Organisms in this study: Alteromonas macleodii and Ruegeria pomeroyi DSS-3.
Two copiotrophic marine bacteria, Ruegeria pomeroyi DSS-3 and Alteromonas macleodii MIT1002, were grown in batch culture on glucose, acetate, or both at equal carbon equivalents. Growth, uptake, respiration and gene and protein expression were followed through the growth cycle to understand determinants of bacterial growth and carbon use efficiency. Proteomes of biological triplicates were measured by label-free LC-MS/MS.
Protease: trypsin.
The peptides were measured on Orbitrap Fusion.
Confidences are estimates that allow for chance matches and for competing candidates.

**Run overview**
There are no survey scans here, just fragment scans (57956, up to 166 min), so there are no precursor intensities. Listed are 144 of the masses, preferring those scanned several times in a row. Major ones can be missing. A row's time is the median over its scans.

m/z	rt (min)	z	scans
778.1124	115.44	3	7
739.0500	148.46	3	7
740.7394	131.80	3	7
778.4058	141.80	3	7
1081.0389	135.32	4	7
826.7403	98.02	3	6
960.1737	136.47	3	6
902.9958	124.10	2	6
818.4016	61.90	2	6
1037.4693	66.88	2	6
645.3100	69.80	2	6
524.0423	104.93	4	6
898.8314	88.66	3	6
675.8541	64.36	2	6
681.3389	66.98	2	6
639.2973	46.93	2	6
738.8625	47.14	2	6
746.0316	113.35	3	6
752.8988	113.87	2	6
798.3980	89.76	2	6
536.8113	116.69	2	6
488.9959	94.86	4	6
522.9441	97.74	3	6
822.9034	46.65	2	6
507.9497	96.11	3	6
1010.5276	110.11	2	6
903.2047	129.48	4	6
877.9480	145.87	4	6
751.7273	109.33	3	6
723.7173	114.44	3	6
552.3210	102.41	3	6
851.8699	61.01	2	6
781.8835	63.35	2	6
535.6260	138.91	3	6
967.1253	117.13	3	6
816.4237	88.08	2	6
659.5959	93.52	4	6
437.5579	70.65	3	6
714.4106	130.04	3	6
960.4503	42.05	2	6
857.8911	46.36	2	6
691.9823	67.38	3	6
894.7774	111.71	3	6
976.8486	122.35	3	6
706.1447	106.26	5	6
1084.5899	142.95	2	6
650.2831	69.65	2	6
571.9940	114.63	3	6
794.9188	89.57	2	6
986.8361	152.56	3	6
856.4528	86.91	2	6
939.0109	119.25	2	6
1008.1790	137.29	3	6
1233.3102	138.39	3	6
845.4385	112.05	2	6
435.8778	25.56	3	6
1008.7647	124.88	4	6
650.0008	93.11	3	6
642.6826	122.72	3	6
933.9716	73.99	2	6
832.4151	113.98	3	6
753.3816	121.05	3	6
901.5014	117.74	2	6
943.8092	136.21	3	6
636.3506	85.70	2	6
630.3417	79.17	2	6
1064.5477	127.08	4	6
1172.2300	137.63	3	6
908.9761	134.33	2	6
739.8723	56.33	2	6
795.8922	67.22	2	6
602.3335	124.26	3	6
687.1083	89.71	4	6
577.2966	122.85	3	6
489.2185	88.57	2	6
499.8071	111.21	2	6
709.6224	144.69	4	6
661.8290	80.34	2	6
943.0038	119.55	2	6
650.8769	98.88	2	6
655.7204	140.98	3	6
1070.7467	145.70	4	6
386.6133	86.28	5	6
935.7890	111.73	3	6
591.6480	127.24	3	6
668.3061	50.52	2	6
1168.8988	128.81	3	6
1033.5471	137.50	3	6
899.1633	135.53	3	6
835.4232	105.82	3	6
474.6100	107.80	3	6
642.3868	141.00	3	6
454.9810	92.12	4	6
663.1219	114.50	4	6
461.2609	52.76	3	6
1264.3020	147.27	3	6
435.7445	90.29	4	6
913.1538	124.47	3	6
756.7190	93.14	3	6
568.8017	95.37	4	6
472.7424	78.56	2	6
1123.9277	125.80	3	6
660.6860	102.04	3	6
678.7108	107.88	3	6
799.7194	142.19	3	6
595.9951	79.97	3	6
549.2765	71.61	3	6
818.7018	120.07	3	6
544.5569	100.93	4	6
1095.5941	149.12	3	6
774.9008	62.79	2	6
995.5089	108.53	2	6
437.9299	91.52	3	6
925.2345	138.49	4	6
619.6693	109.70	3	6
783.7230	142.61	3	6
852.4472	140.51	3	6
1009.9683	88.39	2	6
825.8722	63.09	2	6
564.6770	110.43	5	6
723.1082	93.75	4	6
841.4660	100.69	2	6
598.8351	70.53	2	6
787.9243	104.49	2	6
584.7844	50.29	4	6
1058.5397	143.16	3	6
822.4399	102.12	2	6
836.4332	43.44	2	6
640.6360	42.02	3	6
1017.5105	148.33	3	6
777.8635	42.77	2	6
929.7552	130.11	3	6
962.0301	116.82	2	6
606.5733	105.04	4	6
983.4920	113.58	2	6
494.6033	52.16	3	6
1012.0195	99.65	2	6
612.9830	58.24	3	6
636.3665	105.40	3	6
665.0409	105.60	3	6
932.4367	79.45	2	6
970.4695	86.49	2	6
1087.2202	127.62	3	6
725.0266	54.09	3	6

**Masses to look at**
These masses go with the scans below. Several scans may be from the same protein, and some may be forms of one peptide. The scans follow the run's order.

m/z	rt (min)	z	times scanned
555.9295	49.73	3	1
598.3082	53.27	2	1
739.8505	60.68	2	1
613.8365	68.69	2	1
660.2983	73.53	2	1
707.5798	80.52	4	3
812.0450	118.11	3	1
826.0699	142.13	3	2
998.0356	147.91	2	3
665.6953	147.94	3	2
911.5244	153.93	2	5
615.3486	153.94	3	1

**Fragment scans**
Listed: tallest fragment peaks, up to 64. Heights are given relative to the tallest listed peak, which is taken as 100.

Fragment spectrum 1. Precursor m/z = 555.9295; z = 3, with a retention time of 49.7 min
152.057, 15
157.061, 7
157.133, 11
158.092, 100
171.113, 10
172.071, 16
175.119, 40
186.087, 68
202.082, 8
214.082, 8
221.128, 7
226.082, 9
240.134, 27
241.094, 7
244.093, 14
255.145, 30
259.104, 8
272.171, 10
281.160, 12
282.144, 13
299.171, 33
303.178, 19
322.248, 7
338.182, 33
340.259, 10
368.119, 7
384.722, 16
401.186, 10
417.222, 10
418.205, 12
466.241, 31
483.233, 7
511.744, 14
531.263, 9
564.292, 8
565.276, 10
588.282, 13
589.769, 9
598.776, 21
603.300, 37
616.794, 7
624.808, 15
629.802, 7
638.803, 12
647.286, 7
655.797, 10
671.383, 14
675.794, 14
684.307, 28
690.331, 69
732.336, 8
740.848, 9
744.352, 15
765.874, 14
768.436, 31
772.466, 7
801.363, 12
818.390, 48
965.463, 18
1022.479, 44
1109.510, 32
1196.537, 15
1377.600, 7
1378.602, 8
Identified fragments: 175.119 = y1 +R; 338.182 = y2 +Y; 466.241 = y3 +Q; 603.300 = y4 +H; 690.331 = y5 +S; 818.390 = y6 +Q; 965.463 = y7 +F; 483.233 = y7^2+; 1022.479 = y8 +G; 511.744 = y8^2+; 1109.510 = y9 +S; 1196.537 = y10 +S; 598.776 = y10^2+; 655.797 = y11^2+ +N; 684.307 = y12^2+ +G; 740.848 = y13^2+ +L; 186.087 = b2 +NA; 299.171 = b3 +L; 801.363 = y6-NH3; 401.186 = y6-NH3^2+; 589.769 = y10-H2O^2+; 647.286 = y11-NH3^2+; 675.794 = y12-NH3^2+; 732.336 = y13-NH3^2+; 281.160 = b3-H2O; 282.144 = b3-NH3; 158.092 = a2; 171.113 = internal LG; 172.071 = internal GN; 202.082 = internal NS; 241.094 = internal GNS-H2O; 259.104 = internal GNS
Interpretation: NALGNSSGFQSHQYR
Conf.: confident, 99%

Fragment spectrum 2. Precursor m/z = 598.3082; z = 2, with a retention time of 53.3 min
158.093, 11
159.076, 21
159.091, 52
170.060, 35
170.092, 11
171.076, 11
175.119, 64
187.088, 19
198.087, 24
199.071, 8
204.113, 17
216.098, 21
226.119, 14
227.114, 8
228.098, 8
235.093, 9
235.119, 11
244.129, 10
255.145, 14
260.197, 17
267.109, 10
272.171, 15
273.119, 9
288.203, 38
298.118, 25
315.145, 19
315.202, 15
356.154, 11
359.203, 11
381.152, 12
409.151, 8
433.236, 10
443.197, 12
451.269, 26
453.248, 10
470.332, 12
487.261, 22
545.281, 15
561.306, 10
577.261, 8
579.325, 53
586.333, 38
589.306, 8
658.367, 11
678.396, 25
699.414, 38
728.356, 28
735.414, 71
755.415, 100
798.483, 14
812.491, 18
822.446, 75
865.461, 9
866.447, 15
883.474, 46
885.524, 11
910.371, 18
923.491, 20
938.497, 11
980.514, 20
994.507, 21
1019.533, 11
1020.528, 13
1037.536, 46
Identified fragments: 175.119 = y1 +R; 288.203 = y2 +L; 451.269 = y3 +Y; 579.325 = y4 +Q; 678.396 = y5 +V; 735.414 = y6 +G; 822.446 = y7 +S; 923.491 = y8 +T; 980.514 = y9 +G; 1037.536 = y10 +G; 159.076 = b2 +GT; 216.098 = b3 +G; 273.119 = b4 +G; 158.093 = y1-NH3; 453.248 = y8-H2O^2+; 1019.533 = y10-H2O; 198.087 = b3-H2O; 356.154 = b5-H2O; 589.306 = parent-H2O^2+; 226.119 = internal SGV-H2O; 244.129 = internal SGV; 1020.528 = y10-H2O iso1
Interpretation: GTGGTSGVQYLR
Conf.: confident, 99%
Apparently also in the isolation window: NEHKPGNMSVLVQSPR (3+, m/z 598.31): 272.171 = y2; 359.203 = y3; 381.152 = b3; 487.261 = y4; 586.333 = y5; 699.414 = y6; 798.483 = y7

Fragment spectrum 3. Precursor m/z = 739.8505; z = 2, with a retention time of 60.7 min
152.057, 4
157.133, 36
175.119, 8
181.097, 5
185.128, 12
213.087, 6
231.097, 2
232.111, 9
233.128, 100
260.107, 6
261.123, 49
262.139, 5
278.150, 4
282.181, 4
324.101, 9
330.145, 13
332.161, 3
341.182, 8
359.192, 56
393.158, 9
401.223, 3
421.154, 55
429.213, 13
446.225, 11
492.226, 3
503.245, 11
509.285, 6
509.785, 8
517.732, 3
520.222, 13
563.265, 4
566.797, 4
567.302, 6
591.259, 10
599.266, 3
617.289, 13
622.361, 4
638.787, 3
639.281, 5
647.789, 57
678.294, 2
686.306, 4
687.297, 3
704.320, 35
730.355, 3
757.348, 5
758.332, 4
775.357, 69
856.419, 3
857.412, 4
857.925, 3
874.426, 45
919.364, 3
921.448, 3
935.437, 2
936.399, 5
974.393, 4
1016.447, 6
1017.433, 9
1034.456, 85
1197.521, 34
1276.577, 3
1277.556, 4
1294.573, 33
Identified fragments: 262.139 = y2 +DK; 359.192 = y3 +P; 446.225 = y4 +S; 503.245 = y5 +G; 617.289 = y6 +N; 704.320 = y7 +S; 775.357 = y8 +A; 874.426 = y9 +V; 1034.456 = y10 +C(cam); 517.732 = y10^2+; 1197.521 = y11 +Y; 599.266 = y11^2+; 1294.573 = y12 +P; 647.789 = y12^2+; 185.128 = b2 +AL; 282.181 = b3 +P; 341.182 = y3-H2O; 686.306 = y7-H2O; 687.297 = y7-NH3; 757.348 = y8-H2O; 758.332 = y8-NH3; 856.419 = y9-H2O; 1017.433 = y10-NH3; 1277.556 = y12-NH3; 638.787 = y12-H2O^2+; 639.281 = y12-NH3^2+; 1016.447 = b10-NH3; 157.133 = a2; 213.087 = internal PD; 232.111 = internal C(cam)V-CO; 233.128 = internal PY-CO; 260.107 = internal C(cam)V; 261.123 = internal PY; 324.101 = internal YC(cam); 421.154 = internal PYC(cam); 520.222 = internal PYC(cam)V; 591.259 = internal PYC(cam)VA; 678.294 = internal PYC(cam)VAS
Interpretation: ALPYC(cam)VASNGSPDK
Conf.: confident, 99%

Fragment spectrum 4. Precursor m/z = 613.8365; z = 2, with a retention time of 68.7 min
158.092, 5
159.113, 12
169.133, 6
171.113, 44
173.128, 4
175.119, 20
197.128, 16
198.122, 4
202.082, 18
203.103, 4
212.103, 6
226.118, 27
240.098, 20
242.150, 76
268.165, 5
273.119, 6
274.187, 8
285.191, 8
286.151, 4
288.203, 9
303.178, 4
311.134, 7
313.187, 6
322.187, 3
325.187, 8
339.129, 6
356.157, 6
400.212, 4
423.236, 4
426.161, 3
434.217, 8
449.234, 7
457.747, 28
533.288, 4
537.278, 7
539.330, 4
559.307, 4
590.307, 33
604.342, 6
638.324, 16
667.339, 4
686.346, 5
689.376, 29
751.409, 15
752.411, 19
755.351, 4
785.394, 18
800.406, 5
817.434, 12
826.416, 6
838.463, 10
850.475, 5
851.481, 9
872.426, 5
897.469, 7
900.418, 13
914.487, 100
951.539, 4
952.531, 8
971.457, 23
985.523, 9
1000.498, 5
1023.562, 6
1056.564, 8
Identified fragments: 175.119 = y1 +R; 303.178 = y2 +Q; 434.217 = y3 +M; 533.288 = y4 +V; 590.307 = y5 +G; 689.376 = y6 +V; 817.434 = y7 +Q; 914.487 = y8 +P; 457.747 = y8^2+; 985.523 = y9 +A; 1056.564 = y10 +A; 171.113 = b2 +GL; 242.150 = b3 +A; 313.187 = b4 +A; 158.092 = y1-NH3; 286.151 = y2-NH3; 800.406 = y7-NH3; 897.469 = y8-NH3; 449.234 = y8-NH3^2+; 285.191 = a4; 198.122 = internal PQ-CO; 226.118 = internal PQ; 325.187 = internal PQV
Interpretation: GLAAPQVGVMQR
Conf.: confident, 99%
Apparently also in the isolation window: EQADFTNTFR (2+, m/z 614.78): 322.187 = y2; 423.236 = y3; 537.278 = y4; 638.324 = y5; 785.394 = y6; 900.418 = y7; 971.457 = y8

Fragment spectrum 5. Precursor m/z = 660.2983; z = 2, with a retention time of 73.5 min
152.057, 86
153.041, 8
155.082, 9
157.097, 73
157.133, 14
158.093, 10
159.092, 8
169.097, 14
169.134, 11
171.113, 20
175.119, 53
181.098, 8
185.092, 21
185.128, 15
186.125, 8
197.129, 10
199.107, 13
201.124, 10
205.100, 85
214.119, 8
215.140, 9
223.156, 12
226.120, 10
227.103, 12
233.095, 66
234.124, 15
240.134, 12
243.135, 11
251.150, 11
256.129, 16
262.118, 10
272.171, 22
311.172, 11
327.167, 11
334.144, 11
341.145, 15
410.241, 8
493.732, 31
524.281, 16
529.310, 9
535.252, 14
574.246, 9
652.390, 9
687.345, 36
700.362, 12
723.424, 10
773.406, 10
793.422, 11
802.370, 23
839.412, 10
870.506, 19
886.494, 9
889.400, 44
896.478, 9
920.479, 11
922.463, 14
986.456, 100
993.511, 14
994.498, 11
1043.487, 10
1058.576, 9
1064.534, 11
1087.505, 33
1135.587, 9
Identified fragments: 175.119 = y1 +R; 524.281 = y4 +TTF; 687.345 = y5 +Y; 802.370 = y6 +D; 889.400 = y7 +S; 986.456 = y8 +P; 493.732 = y8^2+; 1087.505 = y9 +T; 233.095 = b2 +TM; 334.144 = b3 +T; 158.093 = y1-NH3; 535.252 = y9-H2O^2+; 205.100 = a2; 157.097 = internal PS-CO; 171.113 = internal TP-CO; 181.098 = internal TP-H2O; 185.092 = internal PS; 199.107 = internal TP
Interpretation: TMTPSDYTTFR
Conf.: confident, 99%

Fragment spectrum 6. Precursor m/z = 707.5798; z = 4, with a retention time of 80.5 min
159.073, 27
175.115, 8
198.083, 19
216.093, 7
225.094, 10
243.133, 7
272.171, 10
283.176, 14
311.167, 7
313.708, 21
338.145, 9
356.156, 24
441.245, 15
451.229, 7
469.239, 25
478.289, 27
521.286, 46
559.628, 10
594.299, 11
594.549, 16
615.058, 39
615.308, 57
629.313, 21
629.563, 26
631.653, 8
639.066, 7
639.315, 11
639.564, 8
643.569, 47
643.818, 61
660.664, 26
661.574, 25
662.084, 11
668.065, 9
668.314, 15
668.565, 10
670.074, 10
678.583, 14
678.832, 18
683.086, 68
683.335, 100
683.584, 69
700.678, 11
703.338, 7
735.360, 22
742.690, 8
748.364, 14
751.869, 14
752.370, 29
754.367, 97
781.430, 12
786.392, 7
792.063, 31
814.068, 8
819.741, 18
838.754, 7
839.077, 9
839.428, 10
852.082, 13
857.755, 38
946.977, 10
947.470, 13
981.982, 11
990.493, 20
Identified fragments: none made
Interpretation: none found

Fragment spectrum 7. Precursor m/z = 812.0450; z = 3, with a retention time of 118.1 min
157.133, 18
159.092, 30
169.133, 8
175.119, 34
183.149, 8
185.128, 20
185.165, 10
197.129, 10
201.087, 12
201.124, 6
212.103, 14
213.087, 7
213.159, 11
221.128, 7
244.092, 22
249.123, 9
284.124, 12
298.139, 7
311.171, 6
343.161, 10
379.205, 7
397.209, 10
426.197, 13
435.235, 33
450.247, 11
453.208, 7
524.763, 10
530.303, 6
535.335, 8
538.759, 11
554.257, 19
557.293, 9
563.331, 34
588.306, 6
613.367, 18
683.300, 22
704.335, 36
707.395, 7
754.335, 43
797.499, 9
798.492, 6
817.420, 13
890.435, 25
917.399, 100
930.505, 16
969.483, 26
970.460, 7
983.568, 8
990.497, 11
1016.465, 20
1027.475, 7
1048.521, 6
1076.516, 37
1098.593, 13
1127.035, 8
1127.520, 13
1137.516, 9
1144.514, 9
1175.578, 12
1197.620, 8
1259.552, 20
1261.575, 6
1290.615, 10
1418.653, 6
Identified fragments: 175.119 = y1 +R; 453.208 = y3 +YD; 554.257 = y4 +T; 683.300 = y5 +E; 754.335 = y6 +A; 917.399 = y7 +Y; 1016.465 = y8 +V; 1144.514 = y9 +Q; 1259.552 = y10 +D; 185.128 = b2 +AL; 450.247 = b5 +GAH; 563.331 = b6 +L; 890.435 = b9 +PDD; 1076.516 = b10 +W; 538.759 = b10^2+; 1175.578 = b11 +V; 1290.615 = b12 +D; 1418.653 = b13 +Q; 379.205 = b8-H2O^2+; 157.133 = a2; 535.335 = a6; 1048.521 = a10; 201.087 = internal AE; 213.087 = internal PD; 244.092 = internal DQ; 343.161 = internal VDQ; 159.092 = immonium W
Interpretation: ALGAHLPDDWVDQVYAETYDR
Conf.: confident, 99%

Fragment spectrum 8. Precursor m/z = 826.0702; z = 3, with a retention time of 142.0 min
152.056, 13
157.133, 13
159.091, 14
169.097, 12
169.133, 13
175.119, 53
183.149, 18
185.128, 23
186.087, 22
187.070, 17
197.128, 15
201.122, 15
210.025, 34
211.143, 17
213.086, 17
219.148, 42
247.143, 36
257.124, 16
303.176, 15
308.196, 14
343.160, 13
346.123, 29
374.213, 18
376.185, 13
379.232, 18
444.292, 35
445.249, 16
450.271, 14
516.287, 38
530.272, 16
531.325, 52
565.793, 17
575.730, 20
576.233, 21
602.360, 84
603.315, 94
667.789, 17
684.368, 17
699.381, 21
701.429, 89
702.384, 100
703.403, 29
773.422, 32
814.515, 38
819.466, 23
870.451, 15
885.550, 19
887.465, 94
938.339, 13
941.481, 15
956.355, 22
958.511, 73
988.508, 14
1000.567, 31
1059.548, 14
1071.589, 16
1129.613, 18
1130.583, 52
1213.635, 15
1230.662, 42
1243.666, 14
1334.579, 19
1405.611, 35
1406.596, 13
Identified fragments: none made
Interpretation: not identified
Some peaks fit a peptide that may have been co-isolated: FVEAGKLDGAAAITEDALVASGLVR (3+, m/z 825.11): 175.119 = y1; 247.143 = b2; 376.185 = b3; 444.292 = y4; 531.325 = y5; 602.360 = y6; 701.429 = y7; 814.515 = y8; 885.550 = y9; 988.508 = b10; 1059.548 = b11; 1130.583 = b12; 1230.662 = y12; 1243.666 = b13

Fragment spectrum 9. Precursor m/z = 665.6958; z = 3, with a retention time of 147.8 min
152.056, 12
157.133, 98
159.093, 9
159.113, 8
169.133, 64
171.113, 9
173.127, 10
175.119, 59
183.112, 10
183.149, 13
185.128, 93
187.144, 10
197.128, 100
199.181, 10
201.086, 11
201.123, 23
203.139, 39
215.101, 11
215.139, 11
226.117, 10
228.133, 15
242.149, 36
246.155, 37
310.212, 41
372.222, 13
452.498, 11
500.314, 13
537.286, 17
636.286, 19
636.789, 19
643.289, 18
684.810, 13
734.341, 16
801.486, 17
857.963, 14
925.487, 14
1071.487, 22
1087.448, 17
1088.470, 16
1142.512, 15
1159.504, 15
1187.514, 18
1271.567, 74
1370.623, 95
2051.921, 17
Identified fragments: 203.139 = y2 +AL; 185.128 = b2 +AL; 242.149 = b3 +G; 1071.487 = b10; 1142.512 = b11 +A; 1271.567 = b12 +E; 636.286 = b12^2+; 1370.623 = b13 +V; 734.341 = b14^2+ +P; 157.133 = a2; 169.133 = internal VP-CO; 171.113 = internal LG; 197.128 = internal VP; 201.086 = internal AE; 310.212 = internal PVL; 636.789 = b12^2+ iso1
Interpretation: ALGAEVFHDMAEVPVLLAL
Conf.: fairly confident, 90%

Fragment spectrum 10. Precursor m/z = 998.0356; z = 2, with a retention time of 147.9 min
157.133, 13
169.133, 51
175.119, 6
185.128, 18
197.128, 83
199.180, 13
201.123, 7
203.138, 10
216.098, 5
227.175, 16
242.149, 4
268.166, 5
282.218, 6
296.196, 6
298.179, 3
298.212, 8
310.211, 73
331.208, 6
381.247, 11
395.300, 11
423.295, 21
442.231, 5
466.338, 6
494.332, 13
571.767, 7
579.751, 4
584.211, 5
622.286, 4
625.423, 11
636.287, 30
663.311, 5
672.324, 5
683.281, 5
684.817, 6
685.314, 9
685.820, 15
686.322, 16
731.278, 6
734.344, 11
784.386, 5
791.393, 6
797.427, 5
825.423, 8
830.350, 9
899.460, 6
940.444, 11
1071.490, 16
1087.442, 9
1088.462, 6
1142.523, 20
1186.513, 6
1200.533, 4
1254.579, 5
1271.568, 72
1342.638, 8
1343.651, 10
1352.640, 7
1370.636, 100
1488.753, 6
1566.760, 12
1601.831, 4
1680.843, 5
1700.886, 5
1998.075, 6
Same neutral mass as scan 9, in a different charge state and at about the same time. Shared peaks include scan 9's b3, b10, b11, b12, b12^2+, b13, b14^2+ and y2.
Identified fragments: 203.138 = y2 +AL; 625.423 = y6; 185.128 = b2 +AL; 242.149 = b3 +G; 442.231 = b5 +AE; 825.423 = b8 +VFH; 940.444 = b9 +D; 1071.490 = b10 +M; 1142.523 = b11 +A; 571.767 = b11^2+; 1271.568 = b12 +E; 636.287 = b12^2+; 1370.636 = b13 +V; 685.820 = b13^2+; 734.344 = b14^2+ +P; 1566.760 = b15 +V; 298.212 = y3-H2O; 157.133 = a2; 797.427 = a8; 1342.638 = a13; 169.133 = internal VP-CO; 197.128 = internal VP; 199.180 = internal LL-CO; 227.175 = internal LL; 296.196 = internal VPV; 310.211 = internal PVL; 423.295 = internal PVLL; 494.332 = internal PVLLA; 686.322 = b13^2+ iso1; 1343.651 = a13 iso1
Interpretation: ALGAEVFHDMAEVPVLLAL
Conf.: confident, 99%
Apparently also in the isolation window: NTAAGNLGLIAPTVVIEDDIKELTVDGVR (3+, m/z 998.55): 175.119 = y1; 216.098 = b2; 331.208 = y3; 1488.753 = y13; 1601.831 = y14; 1998.075 = y18

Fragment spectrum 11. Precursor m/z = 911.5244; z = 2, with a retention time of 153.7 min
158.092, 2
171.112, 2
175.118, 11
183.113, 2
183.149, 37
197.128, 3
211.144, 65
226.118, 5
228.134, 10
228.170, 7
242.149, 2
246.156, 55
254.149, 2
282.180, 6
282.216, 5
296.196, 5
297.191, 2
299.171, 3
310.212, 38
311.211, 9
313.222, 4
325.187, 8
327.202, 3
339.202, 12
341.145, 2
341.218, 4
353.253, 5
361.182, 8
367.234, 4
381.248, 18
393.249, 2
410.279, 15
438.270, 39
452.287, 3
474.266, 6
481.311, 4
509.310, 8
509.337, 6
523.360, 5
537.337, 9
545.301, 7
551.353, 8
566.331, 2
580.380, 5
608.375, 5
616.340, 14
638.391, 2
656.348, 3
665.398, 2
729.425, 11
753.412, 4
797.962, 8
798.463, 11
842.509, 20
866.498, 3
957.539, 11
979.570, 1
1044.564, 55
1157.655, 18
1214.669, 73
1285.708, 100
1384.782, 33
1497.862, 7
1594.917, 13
Identified fragments: 175.118 = y1 +R; 246.156 = y2 +A; 361.182 = y3 +D; 474.266 = y4 +L; 545.301 = y5 +A; 616.340 = y6 +A; 729.425 = y7 +L; 842.509 = y8 +L; 957.539 = y9 +D; 1044.564 = y10 +S; 1157.655 = y11 +I; 1214.669 = y12 +G; 1285.708 = y13 +A; 1384.782 = y14 +V; 1497.862 = y15 +L; 1594.917 = y16 +P; 797.962 = y16^2+; 228.134 = b3 +AGV; 325.187 = b4 +P; 438.270 = b5 +L; 537.337 = b6 +V; 608.375 = b7 +A; 665.398 = b8 +G; 158.092 = y1-NH3; 297.191 = a4; 410.279 = a5; 580.380 = a7; 171.112 = internal VA; 183.149 = internal PL-CO; 197.128 = internal VP; 211.144 = internal PL; 242.149 = internal AGI; 254.149 = internal GVP; 310.212 = internal VPL; 341.218 = internal LVAG; 367.234 = internal GVPL; 381.248 = internal PLVA; 551.353 = internal PLVAGI; 798.463 = y16^2+ iso1
Interpretation: AGVPLVAGISDLLAALDAR
Conf.: confident, 99%

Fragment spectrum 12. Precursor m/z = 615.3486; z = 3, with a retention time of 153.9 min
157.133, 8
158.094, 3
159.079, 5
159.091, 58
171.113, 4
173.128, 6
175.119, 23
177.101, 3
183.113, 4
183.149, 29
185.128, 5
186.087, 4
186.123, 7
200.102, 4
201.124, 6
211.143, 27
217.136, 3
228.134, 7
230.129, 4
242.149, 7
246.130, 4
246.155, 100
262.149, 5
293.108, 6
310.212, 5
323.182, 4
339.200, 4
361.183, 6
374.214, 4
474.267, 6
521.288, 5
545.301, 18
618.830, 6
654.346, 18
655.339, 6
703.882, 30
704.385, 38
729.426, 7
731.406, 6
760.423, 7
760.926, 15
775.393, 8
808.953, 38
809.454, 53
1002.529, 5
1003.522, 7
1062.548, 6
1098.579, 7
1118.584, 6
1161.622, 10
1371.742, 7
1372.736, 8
Relative to scan 11, this peptide measures about 21.99 Da heavier. Shared peaks include scan 11's b3, y1, y2, y3, y4, y5 and y7. Shifted by that mass, divided by the ion's charge: that scan's y16^2+ to 808.953.
Identified fragments: 175.119 = y1 +R; 246.155 = y2 +A; 361.183 = y3 +D; 474.267 = y4 +L; 545.301 = y5 +A; 729.426 = y7 +LA; 618.830 = y12^2+; 654.346 = y13^2+ +A; 703.882 = y14^2+ +V; 760.423 = y15^2+ +L; 808.953 = y16^2+ +P; 228.134 = b3 +AGV; 1002.529 = b11; 158.094 = y1-NH3; 1161.622 = y11-H2O; 157.133 = internal LA-CO; 171.113 = internal VA; 173.128 = internal IS-CO; 183.113 = internal IS-H2O; 183.149 = internal PL-CO; 185.128 = internal LA; 201.124 = internal IS; 211.143 = internal PL; 242.149 = internal AGI; 310.212 = internal VPL; 704.385 = y14^2+ iso1; 809.454 = y16^2+ iso1
Interpretation: AGVPLVAGISDLLAALDAR with a sodium ion in place of a proton (+21.982 Da) (unlocalised)
Conf.: fairly confident, 90%

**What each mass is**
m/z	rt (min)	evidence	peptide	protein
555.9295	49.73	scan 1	NALGNSSGFQSHQYR	kynA
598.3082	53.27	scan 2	GTGGTSGVQYLR	kynA
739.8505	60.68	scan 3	ALPYC(cam)VASNGSPDK	HAD-superfamily hydrolase, subfamily IA, variant 1 (Q5LM01)
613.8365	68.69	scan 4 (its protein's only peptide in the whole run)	GLAAPQVGVMQR	def-2 (rests on one peptide)
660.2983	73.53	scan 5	TMTPSDYTTFR	kynA
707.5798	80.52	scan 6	unknown	-
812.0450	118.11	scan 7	ALGAHLPDDWVDQVYAETYDR	HAD-superfamily hydrolase, subfamily IA, variant 1 (Q5LM01)
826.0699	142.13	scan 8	unknown	-
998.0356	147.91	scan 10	ALGAEVFHDMAEVPVLLAL	HAD-superfamily hydrolase, subfamily IA, variant 1 (Q5LM01)
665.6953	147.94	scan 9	ALGAEVFHDMAEVPVLLAL	HAD-superfamily hydrolase, subfamily IA, variant 1 (Q5LM01)
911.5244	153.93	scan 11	AGVPLVAGISDLLAALDAR	HAD-superfamily hydrolase, subfamily IA, variant 1 (Q5LM01)
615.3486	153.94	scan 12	AGVPLVAGISDLLAALDAR, carrying a sodium ion in place of a proton (+21.982 Da) at an undetermined site	HAD-superfamily hydrolase, subfamily IA, variant 1 (Q5LM01)

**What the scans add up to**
- Scans 1, 2 and 5: 3 peptides of Tryptophan 2,3-dioxygenase (kynA, Q5LKH2). These scans cover residues 104-129 and 249-260 of its 278 residues.
- Scans 3, 7, 9, 10, 11 and 12: 4 peptides of HAD-superfamily hydrolase, subfamily IA, variant 1 (SPO3762, Q5LM01). These scans cover residues 59-79, 82-114 and 194-212 of its 212 residues.